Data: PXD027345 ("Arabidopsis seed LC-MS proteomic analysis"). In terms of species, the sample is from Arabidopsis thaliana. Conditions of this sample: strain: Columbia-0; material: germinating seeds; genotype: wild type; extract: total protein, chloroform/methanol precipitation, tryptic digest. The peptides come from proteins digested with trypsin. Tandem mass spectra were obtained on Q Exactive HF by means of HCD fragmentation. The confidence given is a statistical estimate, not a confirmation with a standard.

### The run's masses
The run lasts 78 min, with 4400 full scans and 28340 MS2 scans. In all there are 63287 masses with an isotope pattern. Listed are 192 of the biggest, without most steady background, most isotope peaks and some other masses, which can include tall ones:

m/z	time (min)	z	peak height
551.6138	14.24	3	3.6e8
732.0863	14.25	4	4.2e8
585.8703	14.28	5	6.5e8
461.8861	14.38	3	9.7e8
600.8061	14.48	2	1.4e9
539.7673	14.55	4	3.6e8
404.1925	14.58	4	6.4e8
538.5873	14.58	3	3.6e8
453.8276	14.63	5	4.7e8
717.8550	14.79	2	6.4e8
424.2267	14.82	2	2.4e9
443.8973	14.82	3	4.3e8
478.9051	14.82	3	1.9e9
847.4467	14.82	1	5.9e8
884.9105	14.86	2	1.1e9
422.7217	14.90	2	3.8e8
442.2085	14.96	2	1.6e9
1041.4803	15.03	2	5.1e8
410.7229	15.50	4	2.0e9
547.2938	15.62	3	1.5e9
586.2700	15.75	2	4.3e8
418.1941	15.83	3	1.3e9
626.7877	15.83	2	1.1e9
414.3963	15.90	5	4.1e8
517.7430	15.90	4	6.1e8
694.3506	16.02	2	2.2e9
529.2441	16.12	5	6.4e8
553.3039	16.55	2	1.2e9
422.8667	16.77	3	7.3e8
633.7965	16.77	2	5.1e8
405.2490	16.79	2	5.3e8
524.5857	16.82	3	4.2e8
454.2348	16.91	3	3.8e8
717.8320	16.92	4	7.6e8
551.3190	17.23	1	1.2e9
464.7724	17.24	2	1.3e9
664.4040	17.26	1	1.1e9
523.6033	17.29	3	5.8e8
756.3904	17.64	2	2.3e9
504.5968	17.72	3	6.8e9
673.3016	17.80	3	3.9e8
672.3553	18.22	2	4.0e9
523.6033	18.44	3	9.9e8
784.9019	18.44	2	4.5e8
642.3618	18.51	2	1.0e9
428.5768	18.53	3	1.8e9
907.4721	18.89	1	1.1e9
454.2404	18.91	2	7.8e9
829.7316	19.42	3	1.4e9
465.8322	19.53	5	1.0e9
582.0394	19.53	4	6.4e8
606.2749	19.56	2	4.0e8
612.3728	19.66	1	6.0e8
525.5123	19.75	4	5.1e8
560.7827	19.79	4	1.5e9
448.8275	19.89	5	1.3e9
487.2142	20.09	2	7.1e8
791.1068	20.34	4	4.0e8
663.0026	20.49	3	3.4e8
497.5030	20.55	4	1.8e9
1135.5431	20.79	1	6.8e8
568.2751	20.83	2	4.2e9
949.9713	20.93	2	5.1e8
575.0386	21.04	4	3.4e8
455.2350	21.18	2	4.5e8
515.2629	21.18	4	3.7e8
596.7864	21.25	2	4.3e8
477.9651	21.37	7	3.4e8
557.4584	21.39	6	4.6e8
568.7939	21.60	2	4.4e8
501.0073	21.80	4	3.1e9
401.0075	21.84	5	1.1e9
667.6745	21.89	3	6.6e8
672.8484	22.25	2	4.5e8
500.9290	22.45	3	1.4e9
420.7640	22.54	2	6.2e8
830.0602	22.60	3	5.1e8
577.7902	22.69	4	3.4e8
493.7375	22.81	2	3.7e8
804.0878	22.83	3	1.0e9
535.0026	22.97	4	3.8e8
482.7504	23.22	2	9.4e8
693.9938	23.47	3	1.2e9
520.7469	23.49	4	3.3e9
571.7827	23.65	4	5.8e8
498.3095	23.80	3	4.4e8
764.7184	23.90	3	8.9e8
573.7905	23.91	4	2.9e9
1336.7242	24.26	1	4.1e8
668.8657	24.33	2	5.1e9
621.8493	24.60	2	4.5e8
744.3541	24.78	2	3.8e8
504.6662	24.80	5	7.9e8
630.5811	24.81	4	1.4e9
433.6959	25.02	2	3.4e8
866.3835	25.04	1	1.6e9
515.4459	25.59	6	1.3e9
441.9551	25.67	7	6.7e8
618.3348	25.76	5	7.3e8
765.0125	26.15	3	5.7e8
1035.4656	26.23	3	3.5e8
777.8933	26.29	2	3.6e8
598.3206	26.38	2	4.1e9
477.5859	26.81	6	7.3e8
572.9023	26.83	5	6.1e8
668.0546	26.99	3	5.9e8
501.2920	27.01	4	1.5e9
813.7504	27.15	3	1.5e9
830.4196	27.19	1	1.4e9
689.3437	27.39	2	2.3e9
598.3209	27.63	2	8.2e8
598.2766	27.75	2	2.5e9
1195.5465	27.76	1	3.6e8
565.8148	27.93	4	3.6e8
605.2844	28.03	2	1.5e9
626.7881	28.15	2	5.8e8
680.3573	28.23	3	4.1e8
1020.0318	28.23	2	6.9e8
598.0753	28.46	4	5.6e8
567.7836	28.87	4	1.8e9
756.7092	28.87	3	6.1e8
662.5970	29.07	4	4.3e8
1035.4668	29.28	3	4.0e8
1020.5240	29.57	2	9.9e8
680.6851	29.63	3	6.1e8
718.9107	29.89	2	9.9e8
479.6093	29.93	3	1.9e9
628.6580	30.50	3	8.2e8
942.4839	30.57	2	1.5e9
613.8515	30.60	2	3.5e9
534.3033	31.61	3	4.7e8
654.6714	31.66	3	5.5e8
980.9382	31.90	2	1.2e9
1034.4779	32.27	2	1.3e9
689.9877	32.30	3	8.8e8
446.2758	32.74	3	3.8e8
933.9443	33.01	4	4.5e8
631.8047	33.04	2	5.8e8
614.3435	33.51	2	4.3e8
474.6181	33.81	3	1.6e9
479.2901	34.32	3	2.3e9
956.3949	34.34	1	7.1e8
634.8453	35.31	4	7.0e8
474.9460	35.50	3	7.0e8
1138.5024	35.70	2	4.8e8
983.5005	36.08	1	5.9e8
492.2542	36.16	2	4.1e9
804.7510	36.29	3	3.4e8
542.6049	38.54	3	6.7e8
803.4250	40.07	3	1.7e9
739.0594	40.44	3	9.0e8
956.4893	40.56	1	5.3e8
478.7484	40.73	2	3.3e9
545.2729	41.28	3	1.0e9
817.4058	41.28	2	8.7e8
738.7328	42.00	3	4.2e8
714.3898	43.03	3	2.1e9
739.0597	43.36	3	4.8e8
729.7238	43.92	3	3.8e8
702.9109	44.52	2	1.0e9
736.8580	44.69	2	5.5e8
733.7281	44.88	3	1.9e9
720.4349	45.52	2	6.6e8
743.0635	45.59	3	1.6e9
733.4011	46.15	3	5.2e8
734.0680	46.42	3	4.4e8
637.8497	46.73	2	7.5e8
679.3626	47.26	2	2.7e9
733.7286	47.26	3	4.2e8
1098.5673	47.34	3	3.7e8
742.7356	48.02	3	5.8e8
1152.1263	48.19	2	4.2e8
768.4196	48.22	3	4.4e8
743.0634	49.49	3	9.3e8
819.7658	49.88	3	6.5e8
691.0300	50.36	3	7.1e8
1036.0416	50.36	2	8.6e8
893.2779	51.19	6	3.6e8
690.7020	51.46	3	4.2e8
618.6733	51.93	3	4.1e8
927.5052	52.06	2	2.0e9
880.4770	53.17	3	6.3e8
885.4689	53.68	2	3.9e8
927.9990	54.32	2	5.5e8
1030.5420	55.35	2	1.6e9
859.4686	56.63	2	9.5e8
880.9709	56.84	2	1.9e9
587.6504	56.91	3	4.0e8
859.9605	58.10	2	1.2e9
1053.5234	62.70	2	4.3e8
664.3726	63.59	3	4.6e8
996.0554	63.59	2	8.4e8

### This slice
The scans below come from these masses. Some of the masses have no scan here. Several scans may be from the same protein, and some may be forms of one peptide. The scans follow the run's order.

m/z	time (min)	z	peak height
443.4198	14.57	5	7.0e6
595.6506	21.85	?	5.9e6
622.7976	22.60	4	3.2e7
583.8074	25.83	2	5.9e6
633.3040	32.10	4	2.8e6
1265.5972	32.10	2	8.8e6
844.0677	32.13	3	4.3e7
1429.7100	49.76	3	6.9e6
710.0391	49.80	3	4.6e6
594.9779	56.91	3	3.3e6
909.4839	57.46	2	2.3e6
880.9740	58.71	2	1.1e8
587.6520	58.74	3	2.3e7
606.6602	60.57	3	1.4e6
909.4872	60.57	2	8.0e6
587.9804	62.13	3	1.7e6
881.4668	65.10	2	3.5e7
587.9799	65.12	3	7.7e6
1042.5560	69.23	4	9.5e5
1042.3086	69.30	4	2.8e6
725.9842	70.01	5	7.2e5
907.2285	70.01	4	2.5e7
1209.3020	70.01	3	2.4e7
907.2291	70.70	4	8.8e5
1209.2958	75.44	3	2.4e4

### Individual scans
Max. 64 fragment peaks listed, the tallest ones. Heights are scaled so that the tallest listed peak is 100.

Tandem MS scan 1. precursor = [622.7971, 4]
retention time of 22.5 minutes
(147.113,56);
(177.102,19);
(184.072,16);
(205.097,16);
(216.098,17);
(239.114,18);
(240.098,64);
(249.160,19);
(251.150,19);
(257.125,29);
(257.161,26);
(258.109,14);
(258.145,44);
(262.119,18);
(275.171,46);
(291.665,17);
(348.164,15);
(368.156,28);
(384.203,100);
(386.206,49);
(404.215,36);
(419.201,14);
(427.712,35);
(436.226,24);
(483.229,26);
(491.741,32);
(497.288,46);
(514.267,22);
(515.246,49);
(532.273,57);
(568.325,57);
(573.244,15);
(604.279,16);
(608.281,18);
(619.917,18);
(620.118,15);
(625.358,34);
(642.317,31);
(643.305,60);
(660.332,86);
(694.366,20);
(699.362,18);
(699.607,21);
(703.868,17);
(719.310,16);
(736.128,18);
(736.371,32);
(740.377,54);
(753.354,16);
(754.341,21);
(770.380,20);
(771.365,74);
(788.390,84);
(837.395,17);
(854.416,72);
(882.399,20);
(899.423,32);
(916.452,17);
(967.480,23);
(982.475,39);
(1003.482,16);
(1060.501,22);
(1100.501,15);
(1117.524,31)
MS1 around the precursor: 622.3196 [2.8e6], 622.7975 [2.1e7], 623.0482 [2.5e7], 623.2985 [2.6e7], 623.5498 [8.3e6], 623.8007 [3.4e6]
Peak assignments:
- y1, 147.113
- GF-CO internal, 177.102
- GF internal, 205.097
- SQ internal, 216.098
- QE-H2O internal, 240.098
- HL internal, 251.150
- QQ internal, 257.125
- y2-H2O, 257.161
- QE internal, 258.109
- y2-NH3, 258.145
- GGF internal, 262.119
- y2, 275.171
- b3, 384.203
- y3-H2O, 386.206
- y3, 404.215
- b8-NH3²⁺, 419.201
- b8²⁺, 427.712
- b9-NH3²⁺, 483.229
- b9²⁺, 491.741
- b4, 497.288
- y4-H2O, 514.267
- y4-NH3, 515.246
- y4, 532.273
- b5, 568.325
- b12-NH3²⁺, 604.279
- y5-H2O, 642.317
- y5-NH3, 643.305
- y5, 660.332
- b7, 740.377
- y6-H2O, 770.380
- y6-NH3, 771.365
- y6, 788.390
- b8-NH3, 837.395
- b8, 854.416
- y7-NH3, 899.423
- y7, 916.452
- b9, 982.475
- y8, 1003.482
- y9, 1060.501
- y10-NH3, 1100.501
- y10, 1117.524
ID: VFHLAGN[Deamidated]NQQGGFGGSQQQQEQK (80%); VFHLAGNN[Deamidated]QQGGFGGSQQQQEQK (15%)
Protein: 12S seed storage protein CRC (CRC, Q96318)

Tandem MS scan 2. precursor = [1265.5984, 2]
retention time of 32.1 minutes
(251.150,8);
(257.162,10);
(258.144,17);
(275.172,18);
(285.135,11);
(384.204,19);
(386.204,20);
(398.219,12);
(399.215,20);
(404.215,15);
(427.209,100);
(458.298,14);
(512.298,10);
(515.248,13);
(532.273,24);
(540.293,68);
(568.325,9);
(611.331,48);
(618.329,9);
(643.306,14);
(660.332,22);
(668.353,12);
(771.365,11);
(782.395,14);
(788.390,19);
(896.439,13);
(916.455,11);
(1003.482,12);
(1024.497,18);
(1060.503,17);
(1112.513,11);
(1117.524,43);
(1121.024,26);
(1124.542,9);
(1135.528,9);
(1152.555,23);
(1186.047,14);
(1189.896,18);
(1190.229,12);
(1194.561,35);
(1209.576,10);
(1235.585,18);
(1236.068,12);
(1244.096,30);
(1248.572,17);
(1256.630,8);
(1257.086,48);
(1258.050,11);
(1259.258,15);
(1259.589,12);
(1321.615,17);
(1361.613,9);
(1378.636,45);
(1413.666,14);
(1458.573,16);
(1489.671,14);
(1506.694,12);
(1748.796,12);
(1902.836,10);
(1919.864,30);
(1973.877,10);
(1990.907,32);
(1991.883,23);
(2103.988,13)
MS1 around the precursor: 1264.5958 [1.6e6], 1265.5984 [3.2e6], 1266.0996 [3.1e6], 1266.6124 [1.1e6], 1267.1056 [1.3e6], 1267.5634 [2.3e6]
Peak assignments:
- HL internal, 251.150
- y2-H2O, 257.162
- y2-NH3, 258.144
- y2, 275.172
- FH internal, 285.135
- y3-H2O, 386.204
- FHL internal, 398.219
- a3, 399.215
- y3, 404.215
- b3, 427.209
- a4, 512.298
- y4-NH3, 515.248
- y4, 532.273
- b4, 540.293
- b5, 611.331
- y5-NH3, 643.306
- y5, 660.332
- b6, 668.353
- y6-NH3, 771.365
- b7, 782.395
- y6, 788.390
- b8, 896.439
- y7, 916.455
- y8, 1003.482
- b9, 1024.497
- y9, 1060.503
- y21-NH3²⁺, 1112.513
- y10, 1117.524
- y21²⁺, 1121.024
- b10-NH3, 1135.528
- b10, 1152.555
- y22-NH3²⁺, 1186.047
- y22²⁺, 1194.561
- b11, 1209.576
- p-NH3²⁺, 1257.086
- y12, 1321.615
- y13-NH3, 1361.613
- y13, 1378.636
- b13, 1413.666
- y14-NH3, 1489.671
- y14, 1506.694
- y16, 1748.796
- y18-NH3, 1902.836
- y18, 1919.864
- y19-NH3, 1973.877
- y19, 1990.907
- y20, 2103.988
ID: [Carbamyl]-VFHLAGNNQQGGFGGSQQQQEQK (90%)
Protein: 12S seed storage protein CRC (CRC, Q96318)

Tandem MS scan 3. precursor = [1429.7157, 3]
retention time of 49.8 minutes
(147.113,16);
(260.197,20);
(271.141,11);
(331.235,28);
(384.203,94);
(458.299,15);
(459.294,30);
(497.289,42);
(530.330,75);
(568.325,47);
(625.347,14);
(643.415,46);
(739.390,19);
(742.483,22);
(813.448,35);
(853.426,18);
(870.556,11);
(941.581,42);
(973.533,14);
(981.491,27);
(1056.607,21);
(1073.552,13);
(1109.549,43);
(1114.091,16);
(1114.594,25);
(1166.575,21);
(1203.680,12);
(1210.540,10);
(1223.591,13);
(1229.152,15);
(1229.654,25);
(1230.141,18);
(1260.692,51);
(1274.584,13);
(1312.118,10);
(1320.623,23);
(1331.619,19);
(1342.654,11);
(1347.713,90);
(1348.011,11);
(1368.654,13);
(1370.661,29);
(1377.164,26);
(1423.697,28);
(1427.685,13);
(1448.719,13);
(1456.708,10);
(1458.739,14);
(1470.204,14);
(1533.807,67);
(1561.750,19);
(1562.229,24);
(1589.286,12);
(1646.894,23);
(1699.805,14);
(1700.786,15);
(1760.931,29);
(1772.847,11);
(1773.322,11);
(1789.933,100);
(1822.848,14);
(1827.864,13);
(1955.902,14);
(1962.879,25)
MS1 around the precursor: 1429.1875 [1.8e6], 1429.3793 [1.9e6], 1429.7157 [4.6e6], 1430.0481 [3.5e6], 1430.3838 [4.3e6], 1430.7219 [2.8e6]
Peak assignments:
- y1, 147.113
- y2, 260.197
- AQA internal, 271.141
- y3, 331.235
- b3, 384.203
- y4, 459.294
- b4, 497.289
- y5, 530.330
- b5, 568.325
- b6, 625.347
- y6, 643.415
- b7, 739.390
- y7, 742.483
- b8, 853.426
- y9, 941.581
- b9, 981.491
- y10, 1056.607
- b10, 1109.549
- b11, 1166.575
- y11, 1203.680
- b12, 1223.591
- y12, 1260.692
- b24-H2O²⁺, 1312.118
- b25-H2O²⁺, 1368.654
- b13, 1370.661
- p-H2O³⁺, 1423.697
- b14, 1427.685
- y14, 1533.807
- y15, 1646.894
- b17, 1699.805
- b31-NH3²⁺, 1700.786
- y16, 1760.931
- b32²⁺, 1773.322
- b33²⁺, 1822.848
- b18, 1827.864
- b19, 1955.902
ID: VFHLAGNNQQGGFGGSQQQQEQK[Carboxymethyl]NLWSGFDAQVIAQALK (70%); another sequence or form (30%)
Protein: 12S seed storage protein CRC (CRC, Q96318), if the peptide is right

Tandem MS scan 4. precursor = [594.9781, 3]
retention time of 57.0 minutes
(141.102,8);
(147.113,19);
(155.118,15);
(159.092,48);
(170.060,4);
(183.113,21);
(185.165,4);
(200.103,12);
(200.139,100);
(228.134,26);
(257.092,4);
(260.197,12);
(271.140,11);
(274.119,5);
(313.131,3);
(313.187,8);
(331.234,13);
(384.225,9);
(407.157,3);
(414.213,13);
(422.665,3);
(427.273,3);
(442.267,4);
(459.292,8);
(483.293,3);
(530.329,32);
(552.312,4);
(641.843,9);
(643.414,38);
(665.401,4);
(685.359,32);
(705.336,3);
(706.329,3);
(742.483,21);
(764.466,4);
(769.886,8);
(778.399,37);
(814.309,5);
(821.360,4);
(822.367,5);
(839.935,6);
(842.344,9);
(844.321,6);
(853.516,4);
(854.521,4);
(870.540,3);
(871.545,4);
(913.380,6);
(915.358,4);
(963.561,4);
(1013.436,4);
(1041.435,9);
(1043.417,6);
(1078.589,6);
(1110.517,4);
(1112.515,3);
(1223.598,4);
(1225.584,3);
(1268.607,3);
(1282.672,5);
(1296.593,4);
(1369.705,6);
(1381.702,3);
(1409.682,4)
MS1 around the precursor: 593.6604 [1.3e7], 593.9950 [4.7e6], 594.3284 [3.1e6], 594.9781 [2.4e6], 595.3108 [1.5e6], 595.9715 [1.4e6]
Peak assignments:
- y1, 147.113
- imm(W), 159.092
- AQ internal, 200.103
- a2, 200.139
- b2, 228.134
- y2, 260.197
- AQA internal, 271.140
- WS internal, 274.119
- IAQ internal, 313.187
- y3, 331.234
- IAQA internal, 384.225
- b3, 414.213
- y4-NH3, 442.267
- y4, 459.292
- y5, 530.329
- y12²⁺, 641.843
- y6, 643.414
- y13²⁺, 685.359
- b6, 705.336
- y7, 742.483
- y14-NH3²⁺, 769.886
- y14²⁺, 778.399
- b7, 842.344
- y8-NH3, 853.516
- y8-NH3+i, 854.521
- y8, 870.540
- b8, 913.380
- b9, 1041.435
- y10, 1078.589
- y12, 1282.672
- y13, 1369.705
ID: NLWSGFDAQVIAQALK with a sodium ion in place of a proton (+21.982 Da); the site is not settled (90%)
Protein: 12S seed storage protein CRC (CRC, Q96318)

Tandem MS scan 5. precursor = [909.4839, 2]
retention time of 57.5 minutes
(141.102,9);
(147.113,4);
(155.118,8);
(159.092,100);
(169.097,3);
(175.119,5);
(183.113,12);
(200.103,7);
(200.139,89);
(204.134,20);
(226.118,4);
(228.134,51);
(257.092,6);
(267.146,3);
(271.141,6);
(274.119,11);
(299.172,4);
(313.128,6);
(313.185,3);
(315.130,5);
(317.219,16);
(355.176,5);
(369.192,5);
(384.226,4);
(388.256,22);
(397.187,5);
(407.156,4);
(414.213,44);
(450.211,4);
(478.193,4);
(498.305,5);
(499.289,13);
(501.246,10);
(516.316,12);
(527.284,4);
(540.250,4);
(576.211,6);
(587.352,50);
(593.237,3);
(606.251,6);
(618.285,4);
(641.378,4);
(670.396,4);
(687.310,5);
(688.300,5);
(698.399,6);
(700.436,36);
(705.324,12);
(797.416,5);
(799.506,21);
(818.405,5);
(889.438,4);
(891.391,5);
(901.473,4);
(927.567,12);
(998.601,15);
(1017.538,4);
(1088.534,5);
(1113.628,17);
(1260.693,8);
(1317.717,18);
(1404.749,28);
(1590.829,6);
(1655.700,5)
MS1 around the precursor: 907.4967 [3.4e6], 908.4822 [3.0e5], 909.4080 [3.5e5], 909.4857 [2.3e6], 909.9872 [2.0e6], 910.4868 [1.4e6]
Peak assignments: no ion series assigned
ID: none found

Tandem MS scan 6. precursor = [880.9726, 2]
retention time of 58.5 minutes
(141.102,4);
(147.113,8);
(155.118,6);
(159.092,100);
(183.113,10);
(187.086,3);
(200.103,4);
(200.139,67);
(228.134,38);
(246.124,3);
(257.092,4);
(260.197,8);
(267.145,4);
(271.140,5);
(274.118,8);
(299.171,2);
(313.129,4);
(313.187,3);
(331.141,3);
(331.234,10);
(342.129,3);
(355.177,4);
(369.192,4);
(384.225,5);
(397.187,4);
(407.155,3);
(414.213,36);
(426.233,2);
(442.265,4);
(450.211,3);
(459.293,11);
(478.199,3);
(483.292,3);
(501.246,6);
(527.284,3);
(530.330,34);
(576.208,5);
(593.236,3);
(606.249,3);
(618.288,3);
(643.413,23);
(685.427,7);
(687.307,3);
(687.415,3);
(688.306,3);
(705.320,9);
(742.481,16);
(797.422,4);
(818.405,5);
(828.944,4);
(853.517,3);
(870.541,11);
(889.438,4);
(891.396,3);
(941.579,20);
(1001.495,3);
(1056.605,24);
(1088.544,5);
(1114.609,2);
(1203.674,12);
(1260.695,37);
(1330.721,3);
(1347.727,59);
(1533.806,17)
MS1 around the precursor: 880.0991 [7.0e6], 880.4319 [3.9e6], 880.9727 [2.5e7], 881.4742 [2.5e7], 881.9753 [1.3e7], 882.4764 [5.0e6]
Relative to scan 4, the neutral mass is about 21.98 Da lighter. Shared peaks include that scan's y1, y2, y3, y4, y5, y6, y7 and y8. Moved by the same mass: that scan's b8 to 891.396, y10 to 1056.605, y12 to 1260.695, y13 to 1347.727.
Peak assignments:
- y1, 147.113
- imm(W), 159.092
- AQ internal, 200.103
- a2, 200.139
- b2, 228.134
- WS-CO internal, 246.124
- y2, 260.197
- AQA internal, 271.140
- WS internal, 274.118
- AQV internal, 299.171
- WSG-H2O internal, 313.129
- IAQ internal, 313.187
- WSG internal, 331.141
- y3, 331.234
- IAQA internal, 384.225
- b3-NH3, 397.187
- SGFD internal, 407.155
- b3, 414.213
- y4-NH3, 442.265
- y4, 459.293
- b4, 501.246
- y5, 530.330
- y6, 643.413
- b6-NH3, 688.306
- y7, 742.481
- y8-NH3, 853.517
- y8, 870.541
- b8, 891.396
- y9, 941.579
- y10, 1056.605
- y11, 1203.674
- y12, 1260.695
- y13, 1347.727
- y14, 1533.806
ID: NLWSGFDAQVIAQALK (99%)
Protein: 12S seed storage protein CRC (CRC, Q96318)

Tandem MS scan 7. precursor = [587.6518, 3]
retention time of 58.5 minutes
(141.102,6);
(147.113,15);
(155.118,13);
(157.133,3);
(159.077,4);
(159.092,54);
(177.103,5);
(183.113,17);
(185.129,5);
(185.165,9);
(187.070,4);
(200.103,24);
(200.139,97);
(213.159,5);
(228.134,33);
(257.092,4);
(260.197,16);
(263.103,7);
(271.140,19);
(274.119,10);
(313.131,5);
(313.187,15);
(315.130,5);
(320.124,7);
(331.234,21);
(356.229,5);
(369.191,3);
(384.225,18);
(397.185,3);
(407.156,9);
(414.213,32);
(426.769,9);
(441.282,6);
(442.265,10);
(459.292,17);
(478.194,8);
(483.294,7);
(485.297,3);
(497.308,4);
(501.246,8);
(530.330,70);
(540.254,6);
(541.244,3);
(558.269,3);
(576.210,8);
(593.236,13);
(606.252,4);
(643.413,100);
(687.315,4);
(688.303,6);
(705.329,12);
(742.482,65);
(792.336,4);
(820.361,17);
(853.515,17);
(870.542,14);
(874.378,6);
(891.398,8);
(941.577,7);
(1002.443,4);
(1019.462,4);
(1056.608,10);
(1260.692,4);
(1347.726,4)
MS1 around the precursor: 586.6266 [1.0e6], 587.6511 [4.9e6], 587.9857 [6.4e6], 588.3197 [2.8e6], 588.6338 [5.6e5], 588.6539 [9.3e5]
The same neutral mass as scan 6, at another charge and at about the same time. The peaks in common include scan 6's y5, y6, y7, y8, y9, y10, y12 and y13.
Peak assignments:
- y1, 147.113
- IA-CO internal, 157.133
- DA-CO internal, 159.077
- imm(W), 159.092
- IA internal, 185.129
- VI-CO internal, 185.165
- DA internal, 187.070
- AQ internal, 200.103
- a2, 200.139
- VI internal, 213.159
- b2, 228.134
- y2, 260.197
- FD internal, 263.103
- AQA internal, 271.140
- WS internal, 274.119
- IAQ internal, 313.187
- DAQ internal, 315.130
- GFD internal, 320.124
- y3, 331.234
- IAQA internal, 384.225
- b3-NH3, 397.185
- SGFD internal, 407.156
- b3, 414.213
- y4-H2O, 441.282
- y4-NH3, 442.265
- y4, 459.292
- b4, 501.246
- y5, 530.330
- b5-H2O, 540.254
- b5-NH3, 541.244
- b5, 558.269
- y6, 643.413
- b6-NH3, 688.303
- b6, 705.329
- y7, 742.482
- b7, 820.361
- y8-NH3, 853.515
- y8, 870.542
- b8-NH3, 874.378
- b8, 891.398
- y9, 941.577
- b9, 1019.462
- y10, 1056.608
- y12, 1260.692
- y13, 1347.726
ID: NLWSGFDAQVIAQALK (99%)
Protein: 12S seed storage protein CRC (CRC, Q96318)

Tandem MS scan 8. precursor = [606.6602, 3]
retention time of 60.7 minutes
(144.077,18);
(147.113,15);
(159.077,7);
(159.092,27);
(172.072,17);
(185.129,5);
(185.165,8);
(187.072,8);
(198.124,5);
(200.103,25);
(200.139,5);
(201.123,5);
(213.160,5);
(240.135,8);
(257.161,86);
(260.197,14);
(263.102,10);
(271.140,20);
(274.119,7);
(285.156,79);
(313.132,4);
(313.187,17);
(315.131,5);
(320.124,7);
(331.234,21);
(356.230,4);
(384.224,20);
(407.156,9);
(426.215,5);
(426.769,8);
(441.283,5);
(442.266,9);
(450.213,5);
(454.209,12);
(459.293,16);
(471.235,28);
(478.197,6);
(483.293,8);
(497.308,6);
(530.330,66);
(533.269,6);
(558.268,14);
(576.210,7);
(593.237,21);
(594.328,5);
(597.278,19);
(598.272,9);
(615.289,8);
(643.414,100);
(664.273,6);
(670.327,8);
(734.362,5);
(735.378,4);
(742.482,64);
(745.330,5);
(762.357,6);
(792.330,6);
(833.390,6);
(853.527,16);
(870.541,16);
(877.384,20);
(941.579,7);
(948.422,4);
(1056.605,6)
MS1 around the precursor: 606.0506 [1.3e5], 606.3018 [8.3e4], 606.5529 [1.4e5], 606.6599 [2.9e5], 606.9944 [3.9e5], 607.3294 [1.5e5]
Against scan 7, this peptide measures about 57.03 Da heavier. Shared peaks include that scan's y3, y4, y5, y6, y7, y8, y9 and y10. Shifted by that mass: that scan's b2 to 285.156, b3 to 471.235, b4 to 558.268, b5 to 615.289, b6 to 762.357.
Peak assignments:
- a1, 144.077
- y1, 147.113
- DA-CO internal, 159.077
- imm(W), 159.092
- b1, 172.072
- IA internal, 185.129
- VI-CO internal, 185.165
- DA internal, 187.072
- AQ internal, 200.103
- VI internal, 213.160
- a2, 257.161
- y2, 260.197
- FD internal, 263.102
- AQA internal, 271.140
- WS internal, 274.119
- b2, 285.156
- IAQ internal, 313.187
- DAQ internal, 315.131
- GFD internal, 320.124
- y3, 331.234
- IAQA internal, 384.224
- SGFD internal, 407.156
- y4-H2O, 441.283
- y4-NH3, 442.266
- b3-NH3, 454.209
- y4, 459.293
- b3, 471.235
- y5, 530.330
- b4, 558.268
- b5-H2O, 597.278
- b5, 615.289
- y6, 643.414
- a6, 734.362
- y7, 742.482
- b6-NH3, 745.330
- b6, 762.357
- y8, 870.541
- b7, 877.384
- y9, 941.579
- b8, 948.422
- y10, 1056.605
ID: [Carbamidomethyl]-NLWSGFDAQVIAQALK (90%)
Protein: 12S seed storage protein CRC (CRC, Q96318)

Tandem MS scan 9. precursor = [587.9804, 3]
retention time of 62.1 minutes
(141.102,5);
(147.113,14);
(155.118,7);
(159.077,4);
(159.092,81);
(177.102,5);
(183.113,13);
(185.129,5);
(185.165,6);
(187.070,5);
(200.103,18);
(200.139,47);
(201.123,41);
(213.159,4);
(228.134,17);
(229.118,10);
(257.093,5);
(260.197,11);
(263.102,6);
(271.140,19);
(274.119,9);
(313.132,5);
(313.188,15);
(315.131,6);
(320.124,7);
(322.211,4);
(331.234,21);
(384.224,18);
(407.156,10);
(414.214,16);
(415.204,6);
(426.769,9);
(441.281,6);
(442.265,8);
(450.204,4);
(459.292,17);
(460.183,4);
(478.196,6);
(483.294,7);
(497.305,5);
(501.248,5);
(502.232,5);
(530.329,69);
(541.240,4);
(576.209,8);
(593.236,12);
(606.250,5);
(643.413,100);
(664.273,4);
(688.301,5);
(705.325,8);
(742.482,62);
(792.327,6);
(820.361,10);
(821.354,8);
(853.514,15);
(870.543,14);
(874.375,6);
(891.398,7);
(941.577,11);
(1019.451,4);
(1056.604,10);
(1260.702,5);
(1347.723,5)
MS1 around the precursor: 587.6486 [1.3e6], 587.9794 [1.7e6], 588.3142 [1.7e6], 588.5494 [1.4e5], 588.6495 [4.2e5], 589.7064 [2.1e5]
Peak assignments:
- y1, 147.113
- DA-CO internal, 159.077
- imm(W), 159.092
- IA internal, 185.129
- VI-CO internal, 185.165
- DA internal, 187.070
- AQ internal, 200.103
- a2, 200.139
- VI internal, 213.159
- b2, 228.134
- y2, 260.197
- FD internal, 263.102
- AQA internal, 271.140
- WS internal, 274.119
- IAQ internal, 313.188
- DAQ internal, 315.131
- GFD internal, 320.124
- y6²⁺, 322.211
- y3, 331.234
- IAQA internal, 384.224
- SGFD internal, 407.156
- b3, 414.214
- y4-H2O, 441.281
- y4-NH3, 442.265
- y4, 459.292
- b4, 501.248
- y5, 530.329
- b5-NH3, 541.240
- y6, 643.413
- y7, 742.482
- b7, 820.361
- y8-NH3, 853.514
- y8, 870.543
- b8-NH3, 874.375
- b8, 891.398
- y9, 941.577
- b9, 1019.451
- y10, 1056.604
- y12, 1260.702
- y13, 1347.723
ID: NLWSGFDAQVIAQALK picked at isotope +1 (90%)
Protein: 12S seed storage protein CRC (CRC, Q96318)

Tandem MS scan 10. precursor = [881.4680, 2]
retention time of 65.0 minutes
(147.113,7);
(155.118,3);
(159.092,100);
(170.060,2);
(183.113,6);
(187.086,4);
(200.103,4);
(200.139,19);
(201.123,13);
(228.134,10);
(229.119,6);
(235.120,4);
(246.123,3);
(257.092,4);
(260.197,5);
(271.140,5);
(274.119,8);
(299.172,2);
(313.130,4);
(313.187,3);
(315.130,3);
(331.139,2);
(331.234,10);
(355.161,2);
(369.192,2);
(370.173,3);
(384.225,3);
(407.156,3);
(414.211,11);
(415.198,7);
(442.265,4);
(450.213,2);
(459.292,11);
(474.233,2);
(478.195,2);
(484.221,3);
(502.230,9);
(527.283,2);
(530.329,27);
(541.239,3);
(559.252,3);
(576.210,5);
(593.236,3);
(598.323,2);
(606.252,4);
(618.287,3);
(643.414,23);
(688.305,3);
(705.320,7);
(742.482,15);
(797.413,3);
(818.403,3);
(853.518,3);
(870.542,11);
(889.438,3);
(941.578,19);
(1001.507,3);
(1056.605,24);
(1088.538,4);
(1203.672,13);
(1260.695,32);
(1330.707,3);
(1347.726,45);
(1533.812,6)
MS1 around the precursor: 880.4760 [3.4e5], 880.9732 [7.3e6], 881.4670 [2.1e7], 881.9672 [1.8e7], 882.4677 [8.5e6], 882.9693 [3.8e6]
Compared with scan 7, this peptide measures about 0.99 Da heavier. Shared peaks include that scan's y5, y6, y7, y8, y9, y10, y12 and y13. Moved by the same mass: that scan's b2 to 229.119, b3 to 415.198, b4 to 502.230, b5 to 559.252.
Peak assignments:
- y1, 147.113
- imm(W), 159.092
- AQ internal, 200.103
- QV-CO internal, 200.139
- a2, 201.123
- QV internal, 228.134
- b2, 229.119
- WS-CO internal, 246.123
- y2, 260.197
- AQA internal, 271.140
- WS internal, 274.119
- AQV internal, 299.172
- WSG-H2O internal, 313.130
- IAQ internal, 313.187
- DAQ internal, 315.130
- WSG internal, 331.139
- y3, 331.234
- IAQA internal, 384.225
- SGFD internal, 407.156
- b3, 415.198
- y4-NH3, 442.265
- y4, 459.292
- a4, 474.233
- b4-H2O, 484.221
- b4, 502.230
- y5, 530.329
- b5-H2O, 541.239
- b5, 559.252
- y6, 643.414
- b6-H2O, 688.305
- y7, 742.482
- y8-NH3, 853.518
- y8, 870.542
- y9, 941.578
- y10, 1056.605
- y11, 1203.672
- y12, 1260.695
- y13-NH3, 1330.707
- y13, 1347.726
- y14, 1533.812
ID: N[Deamidated]LWSGFDAQVIAQALK (98%)
Protein: 12S seed storage protein CRC (CRC, Q96318)

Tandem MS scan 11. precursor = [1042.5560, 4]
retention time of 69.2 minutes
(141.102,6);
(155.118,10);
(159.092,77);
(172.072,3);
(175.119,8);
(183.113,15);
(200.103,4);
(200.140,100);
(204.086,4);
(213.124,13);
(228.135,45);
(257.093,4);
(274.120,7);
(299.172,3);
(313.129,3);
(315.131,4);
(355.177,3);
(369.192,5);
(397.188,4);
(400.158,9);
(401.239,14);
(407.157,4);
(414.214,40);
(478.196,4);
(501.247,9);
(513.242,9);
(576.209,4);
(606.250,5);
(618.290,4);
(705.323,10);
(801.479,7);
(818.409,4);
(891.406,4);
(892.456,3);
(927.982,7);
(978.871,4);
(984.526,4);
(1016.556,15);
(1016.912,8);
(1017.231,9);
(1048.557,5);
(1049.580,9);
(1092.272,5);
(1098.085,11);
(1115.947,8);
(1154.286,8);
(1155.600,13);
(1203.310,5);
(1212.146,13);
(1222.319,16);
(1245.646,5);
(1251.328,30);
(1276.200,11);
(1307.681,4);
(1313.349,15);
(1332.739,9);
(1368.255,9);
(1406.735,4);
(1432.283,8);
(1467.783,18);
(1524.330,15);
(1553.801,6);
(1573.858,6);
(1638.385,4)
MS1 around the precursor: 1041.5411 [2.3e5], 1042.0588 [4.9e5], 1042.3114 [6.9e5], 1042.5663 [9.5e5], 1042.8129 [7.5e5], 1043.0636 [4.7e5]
Peak assignments:
- imm(W), 159.092
- GN internal, 172.072
- y1, 175.119
- AQ internal, 200.103
- a2, 200.140
- b2, 228.135
- WS internal, 274.120
- AQV internal, 299.172
- DAQ internal, 315.131
- b3-NH3, 397.188
- y7²⁺, 401.239
- SGFD internal, 407.157
- b3, 414.214
- b4, 501.247
- b6, 705.323
- y7, 801.479
- b8, 891.406
- y15²⁺, 892.456
- y16²⁺, 927.982
- y26³⁺, 978.871
- y17²⁺, 984.526
- y27³⁺, 1016.556
- y18²⁺, 1048.557
- y28³⁺, 1049.580
- y29³⁺, 1092.272
- y19²⁺, 1098.085
- y30³⁺, 1115.947
- y31³⁺, 1154.286
- y20²⁺, 1155.600
- b32³⁺, 1203.310
- y21²⁺, 1212.146
- b33³⁺, 1222.319
- y34³⁺, 1251.328
- y22²⁺, 1276.200
- y35³⁺, 1313.349
- y23²⁺, 1332.739
- y24²⁺, 1368.255
- y25²⁺, 1432.283
- y26²⁺, 1467.783
- y27²⁺, 1524.330
- y28²⁺, 1573.858
ID: NLWSGFDAQVIAQALKIDVQLAQQLQNQQDSRGNIVR picked at isotope +2 (90%); NLWSGFDAQ[Deamidated]VIAQALKIDVQLAQQLQNQQDSRGNIVR picked at isotope +1 (10%)
Protein: 12S seed storage protein CRC (CRC, Q96318)

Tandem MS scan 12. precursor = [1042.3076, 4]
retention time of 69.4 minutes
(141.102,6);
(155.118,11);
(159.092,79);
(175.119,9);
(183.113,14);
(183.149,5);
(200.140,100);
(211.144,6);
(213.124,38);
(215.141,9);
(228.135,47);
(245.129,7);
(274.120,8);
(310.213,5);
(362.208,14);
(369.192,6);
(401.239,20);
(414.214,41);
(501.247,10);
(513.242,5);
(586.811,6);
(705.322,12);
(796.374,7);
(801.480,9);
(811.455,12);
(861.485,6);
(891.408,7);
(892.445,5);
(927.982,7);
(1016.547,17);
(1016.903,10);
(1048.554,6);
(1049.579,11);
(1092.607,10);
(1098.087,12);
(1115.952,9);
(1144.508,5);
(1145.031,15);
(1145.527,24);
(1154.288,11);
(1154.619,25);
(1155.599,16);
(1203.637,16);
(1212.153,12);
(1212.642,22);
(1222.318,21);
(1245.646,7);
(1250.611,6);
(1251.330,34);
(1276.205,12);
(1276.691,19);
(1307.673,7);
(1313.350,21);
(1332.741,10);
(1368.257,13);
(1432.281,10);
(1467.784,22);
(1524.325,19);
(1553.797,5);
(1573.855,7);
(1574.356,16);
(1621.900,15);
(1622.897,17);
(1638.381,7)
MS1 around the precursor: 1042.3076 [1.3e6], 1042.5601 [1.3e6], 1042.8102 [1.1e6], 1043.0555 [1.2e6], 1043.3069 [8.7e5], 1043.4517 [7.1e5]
Peak assignments:
- imm(W), 159.092
- y1, 175.119
- a2, 200.140
- b2, 228.135
- WS internal, 274.120
- y7²⁺, 401.239
- b3, 414.214
- b4, 501.247
- y10²⁺, 586.811
- b6, 705.322
- y7, 801.480
- b8, 891.408
- y15²⁺, 892.445
- y16²⁺, 927.982
- y27³⁺, 1016.547
- y18²⁺, 1048.554
- y28³⁺, 1049.579
- y19²⁺, 1098.087
- y30³⁺, 1115.952
- y31³⁺, 1154.288
- y10-H2O, 1154.619
- y20²⁺, 1155.599
- y21-NH3²⁺, 1203.637
- y21²⁺, 1212.153
- b33³⁺, 1222.318
- y34³⁺, 1251.330
- y22²⁺, 1276.205
- y35³⁺, 1313.350
- y23²⁺, 1332.741
- y24²⁺, 1368.257
- y25²⁺, 1432.281
- y26²⁺, 1467.784
- y27²⁺, 1524.325
- y28²⁺, 1573.855
- y28²⁺+i, 1574.356
ID: NLWSGFDAQVIAQALKIDVQLAQQLQNQQDSRGNIVR picked at isotope +1 (95%)
Protein: 12S seed storage protein CRC (CRC, Q96318)

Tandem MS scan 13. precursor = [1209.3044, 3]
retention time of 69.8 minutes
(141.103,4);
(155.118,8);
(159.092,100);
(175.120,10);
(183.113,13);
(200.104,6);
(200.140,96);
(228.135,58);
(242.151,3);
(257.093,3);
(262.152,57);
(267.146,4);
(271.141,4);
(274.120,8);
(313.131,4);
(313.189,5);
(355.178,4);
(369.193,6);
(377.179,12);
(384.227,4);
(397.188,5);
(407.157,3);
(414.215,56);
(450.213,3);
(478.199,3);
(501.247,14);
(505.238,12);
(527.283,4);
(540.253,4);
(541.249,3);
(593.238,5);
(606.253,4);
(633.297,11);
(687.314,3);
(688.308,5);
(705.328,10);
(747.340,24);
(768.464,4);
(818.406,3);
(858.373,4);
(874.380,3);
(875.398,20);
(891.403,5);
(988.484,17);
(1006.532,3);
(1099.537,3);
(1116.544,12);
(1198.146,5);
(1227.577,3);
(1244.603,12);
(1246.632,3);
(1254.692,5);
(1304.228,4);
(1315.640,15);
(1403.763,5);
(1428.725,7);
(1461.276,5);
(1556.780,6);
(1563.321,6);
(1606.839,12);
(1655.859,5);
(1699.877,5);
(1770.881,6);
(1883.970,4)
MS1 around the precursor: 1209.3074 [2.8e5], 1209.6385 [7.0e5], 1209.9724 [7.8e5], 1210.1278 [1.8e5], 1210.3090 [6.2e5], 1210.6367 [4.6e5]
Compared with scan 7, this peptide measures about 1864.96 Da heavier. Recurring here: that scan's b2, b3, b4 and b8.
Peak assignments:
- imm(W), 159.092
- y1, 175.120
- AQ internal, 200.104
- a2, 200.140
- b2, 228.135
- QL internal, 242.151
- y2, 262.152
- AQA internal, 271.141
- WS internal, 274.120
- IAQ internal, 313.189
- y3, 377.179
- IAQA internal, 384.227
- b3-NH3, 397.188
- SGFD internal, 407.157
- b3, 414.215
- b4, 501.247
- y4, 505.238
- b5-H2O, 540.253
- y5, 633.297
- b6-NH3, 688.308
- y6, 747.340
- y7-NH3, 858.373
- b8-NH3, 874.380
- y7, 875.398
- b8, 891.403
- y8, 988.484
- y17²⁺, 1006.532
- y9, 1116.544
- y21²⁺, 1198.146
- y10-NH3, 1227.577
- y10, 1244.603
- y22²⁺, 1254.692
- y23²⁺, 1304.228
- y11, 1315.640
- y25²⁺, 1403.763
- y12, 1428.725
- y26²⁺, 1461.276
- y13, 1556.780
- y28²⁺, 1563.321
- y29²⁺, 1606.839
- y14, 1655.859
- y30²⁺, 1699.877
- y15, 1770.881
- y16, 1883.970
ID: NLWSGFDAQVIAQALKIDVQLAQQLQNQQDSR (99%)
Protein: 12S seed storage protein CRC (CRC, Q96318)

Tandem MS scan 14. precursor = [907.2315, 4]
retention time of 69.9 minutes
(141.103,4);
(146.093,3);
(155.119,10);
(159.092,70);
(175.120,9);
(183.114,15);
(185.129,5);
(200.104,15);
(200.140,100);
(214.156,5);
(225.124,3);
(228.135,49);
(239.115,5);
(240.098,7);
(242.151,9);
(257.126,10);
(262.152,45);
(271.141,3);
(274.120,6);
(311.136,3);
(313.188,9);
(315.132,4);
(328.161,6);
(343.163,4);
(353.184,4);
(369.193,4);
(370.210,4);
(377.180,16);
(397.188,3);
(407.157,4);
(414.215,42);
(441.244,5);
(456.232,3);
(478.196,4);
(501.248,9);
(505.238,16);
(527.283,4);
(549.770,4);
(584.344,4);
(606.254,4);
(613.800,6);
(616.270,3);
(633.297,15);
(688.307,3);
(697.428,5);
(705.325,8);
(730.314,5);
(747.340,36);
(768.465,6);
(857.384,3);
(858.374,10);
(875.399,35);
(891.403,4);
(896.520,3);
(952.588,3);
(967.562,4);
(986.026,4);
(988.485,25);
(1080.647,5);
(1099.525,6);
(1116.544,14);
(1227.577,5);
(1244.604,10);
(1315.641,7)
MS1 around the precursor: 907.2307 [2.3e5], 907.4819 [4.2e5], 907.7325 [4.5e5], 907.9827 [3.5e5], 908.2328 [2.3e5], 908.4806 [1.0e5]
The same neutral mass as scan 13, in a different charge state and at about the same time. Shared peaks include scan 13's y4, y5, y6, y7, y8, y9, y10 and y11.
Peak assignments:
- imm(W), 159.092
- y1, 175.120
- IA internal, 185.129
- AQ internal, 200.104
- a2, 200.140
- QL-CO internal, 214.156
- b2, 228.135
- QL internal, 242.151
- QQ internal, 257.126
- y2, 262.152
- AQA internal, 271.141
- WS internal, 274.120
- IAQ internal, 313.188
- DAQ internal, 315.132
- AQQ internal, 328.161
- DVQ internal, 343.163
- QQL internal, 370.210
- y3, 377.180
- b3-NH3, 397.188
- SGFD internal, 407.157
- b3, 414.215
- QLAQ internal, 441.244
- b4, 501.248
- y4, 505.238
- y9-H2O²⁺, 549.770
- y10-H2O²⁺, 613.800
- y5-NH3, 616.270
- y5, 633.297
- b6-NH3, 688.307
- y6-NH3, 730.314
- y6, 747.340
- y7-H2O, 857.384
- y7-NH3, 858.374
- y7, 875.399
- b8, 891.403
- b18²⁺, 986.026
- y8, 988.485
- y9-NH3, 1099.525
- y9, 1116.544
- y10-NH3, 1227.577
- y10, 1244.604
- y11, 1315.641
ID: NLWSGFDAQVIAQALKIDVQLAQQLQNQQDSR (99%)
Protein: 12S seed storage protein CRC (CRC, Q96318)

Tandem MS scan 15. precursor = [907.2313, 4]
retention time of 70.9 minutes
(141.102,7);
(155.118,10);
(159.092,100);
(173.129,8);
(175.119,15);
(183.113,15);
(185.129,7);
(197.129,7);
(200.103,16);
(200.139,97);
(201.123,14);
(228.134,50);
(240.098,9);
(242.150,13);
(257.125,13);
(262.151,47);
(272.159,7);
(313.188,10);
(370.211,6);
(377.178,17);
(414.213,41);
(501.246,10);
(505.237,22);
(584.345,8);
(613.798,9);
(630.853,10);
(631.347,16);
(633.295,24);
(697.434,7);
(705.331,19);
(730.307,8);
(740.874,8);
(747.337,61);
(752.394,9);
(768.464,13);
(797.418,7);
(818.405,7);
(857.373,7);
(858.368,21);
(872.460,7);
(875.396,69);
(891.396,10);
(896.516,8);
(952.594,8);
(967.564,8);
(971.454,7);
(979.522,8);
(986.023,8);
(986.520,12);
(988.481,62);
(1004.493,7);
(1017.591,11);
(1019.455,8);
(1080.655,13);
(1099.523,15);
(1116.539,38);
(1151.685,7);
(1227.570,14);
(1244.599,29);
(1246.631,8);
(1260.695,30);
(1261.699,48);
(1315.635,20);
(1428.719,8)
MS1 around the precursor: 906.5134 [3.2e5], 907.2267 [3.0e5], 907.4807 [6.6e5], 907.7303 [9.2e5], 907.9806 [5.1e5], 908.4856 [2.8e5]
The same precursor as scan 14. Recurring here: scan 14's y4, y5, y6, y7, y8, y9, y10 and y11.
Peak assignments:
- imm(W), 159.092
- y1, 175.119
- IA internal, 185.129
- AQ internal, 200.103
- a2, 200.139
- b2, 228.134
- QL internal, 242.150
- QQ internal, 257.125
- y2, 262.151
- IAQ internal, 313.188
- QQL internal, 370.211
- y3, 377.178
- b3, 414.213
- b4, 501.246
- y4, 505.237
- y10-H2O²⁺, 613.798
- y5, 633.295
- b6, 705.331
- y6-NH3, 730.307
- y6, 747.337
- y7-NH3, 858.368
- y7, 875.396
- b8, 891.396
- y8-NH3, 971.454
- b18²⁺, 986.023
- b18²⁺+i, 986.520
- y8, 988.481
- b9, 1019.455
- y9, 1116.539
- y10-NH3, 1227.570
- y10, 1244.599
- y11, 1315.635
- y12, 1428.719
ID: NLWSGFDAQVIAQALKIDVQLAQQLQNQQDSR (99%)
Protein: 12S seed storage protein CRC (CRC, Q96318)

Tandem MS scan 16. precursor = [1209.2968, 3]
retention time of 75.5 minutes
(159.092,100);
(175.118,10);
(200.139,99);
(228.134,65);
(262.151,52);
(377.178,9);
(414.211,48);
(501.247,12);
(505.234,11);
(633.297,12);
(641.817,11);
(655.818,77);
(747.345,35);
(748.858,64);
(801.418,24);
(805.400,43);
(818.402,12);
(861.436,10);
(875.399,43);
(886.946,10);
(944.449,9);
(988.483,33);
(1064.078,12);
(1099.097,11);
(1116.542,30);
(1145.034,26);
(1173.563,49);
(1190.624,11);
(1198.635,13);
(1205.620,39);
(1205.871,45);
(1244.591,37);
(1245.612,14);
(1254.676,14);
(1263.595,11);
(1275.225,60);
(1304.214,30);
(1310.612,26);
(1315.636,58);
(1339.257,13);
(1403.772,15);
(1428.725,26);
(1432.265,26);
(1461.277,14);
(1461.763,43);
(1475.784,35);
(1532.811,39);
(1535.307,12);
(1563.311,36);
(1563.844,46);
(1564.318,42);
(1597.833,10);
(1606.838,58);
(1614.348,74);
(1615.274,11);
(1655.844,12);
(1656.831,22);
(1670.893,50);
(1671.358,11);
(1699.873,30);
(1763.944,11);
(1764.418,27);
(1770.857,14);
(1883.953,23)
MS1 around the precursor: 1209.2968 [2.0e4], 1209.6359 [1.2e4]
Same precursor as scan 13, but 6 min later. The peaks in common include scan 13's y16, y22²⁺, y23²⁺, y25²⁺, y26²⁺, y28²⁺, y29²⁺ and y30²⁺.
Peak assignments:
- imm(W), 159.092
- y1, 175.118
- a2, 200.139
- b2, 228.134
- y2, 262.151
- y3, 377.178
- b3, 414.211
- b4, 501.247
- y4, 505.234
- y5, 633.297
- y6, 747.345
- y7, 875.399
- y8, 988.483
- y9, 1116.542
- y10, 1244.591
- y22²⁺, 1254.676
- y23²⁺, 1304.214
- y11, 1315.636
- y25²⁺, 1403.772
- y12, 1428.725
- y26²⁺, 1461.277
- y28²⁺, 1563.311
- y29-H2O²⁺, 1597.833
- y29²⁺, 1606.838
- y14, 1655.844
- y30²⁺, 1699.873
- y15, 1770.857
- y16, 1883.953
ID: NLWSGFDAQVIAQALKIDVQLAQQLQNQQDSR (99%)
Protein: 12S seed storage protein CRC (CRC, Q96318)

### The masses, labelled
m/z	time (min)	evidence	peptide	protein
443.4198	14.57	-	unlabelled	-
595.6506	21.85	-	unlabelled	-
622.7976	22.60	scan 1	VFHLAGN[Deamidated]NQQGGFGGSQQQQEQK (site uncertain)	CRC
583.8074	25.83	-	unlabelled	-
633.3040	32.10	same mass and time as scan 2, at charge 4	[Carbamyl]-VFHLAGNNQQGGFGGSQQQQEQK	CRC
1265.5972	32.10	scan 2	[Carbamyl]-VFHLAGNNQQGGFGGSQQQQEQK	CRC
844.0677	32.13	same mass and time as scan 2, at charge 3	[Carbamyl]-VFHLAGNNQQGGFGGSQQQQEQK	CRC
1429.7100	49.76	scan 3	VFHLAGNNQQGGFGGSQQQQEQK[Carboxymethyl]NLWSGFDAQVIAQALK (uncertain)	CRC, if the peptide is right
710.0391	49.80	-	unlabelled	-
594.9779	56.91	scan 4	NLWSGFDAQVIAQALK plus a sodium ion in place of a proton (+21.982 Da), site not determined	CRC
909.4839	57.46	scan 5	unlabelled	-
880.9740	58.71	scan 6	NLWSGFDAQVIAQALK	CRC
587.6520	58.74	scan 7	NLWSGFDAQVIAQALK	CRC
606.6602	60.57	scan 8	[Carbamidomethyl]-NLWSGFDAQVIAQALK	CRC
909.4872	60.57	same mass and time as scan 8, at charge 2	[Carbamidomethyl]-NLWSGFDAQVIAQALK	CRC
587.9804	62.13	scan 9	NLWSGFDAQVIAQALK picked at isotope +1	CRC
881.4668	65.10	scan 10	N[Deamidated]LWSGFDAQVIAQALK	CRC
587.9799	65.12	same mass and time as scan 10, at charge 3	N[Deamidated]LWSGFDAQVIAQALK	CRC
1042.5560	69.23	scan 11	NLWSGFDAQVIAQALKIDVQLAQQLQNQQDSRGNIVR picked at isotope +2	CRC
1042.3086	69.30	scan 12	NLWSGFDAQVIAQALKIDVQLAQQLQNQQDSRGNIVR picked at isotope +1	CRC
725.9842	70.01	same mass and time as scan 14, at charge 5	NLWSGFDAQVIAQALKIDVQLAQQLQNQQDSR	CRC
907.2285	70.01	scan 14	NLWSGFDAQVIAQALKIDVQLAQQLQNQQDSR	CRC
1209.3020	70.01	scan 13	NLWSGFDAQVIAQALKIDVQLAQQLQNQQDSR	CRC
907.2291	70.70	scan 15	NLWSGFDAQVIAQALKIDVQLAQQLQNQQDSR	CRC
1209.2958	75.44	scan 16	NLWSGFDAQVIAQALKIDVQLAQQLQNQQDSR	CRC

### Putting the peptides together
- Scans 1, 2, 4, 6, 7, 8, 9, 10, 11, 12, 13, 14, 15 and 16: 4 peptides of 12S seed storage protein CRC (CRC, Q96318). These scans cover residues 244-303 of its 524 residues. Scan 3 may belong here too.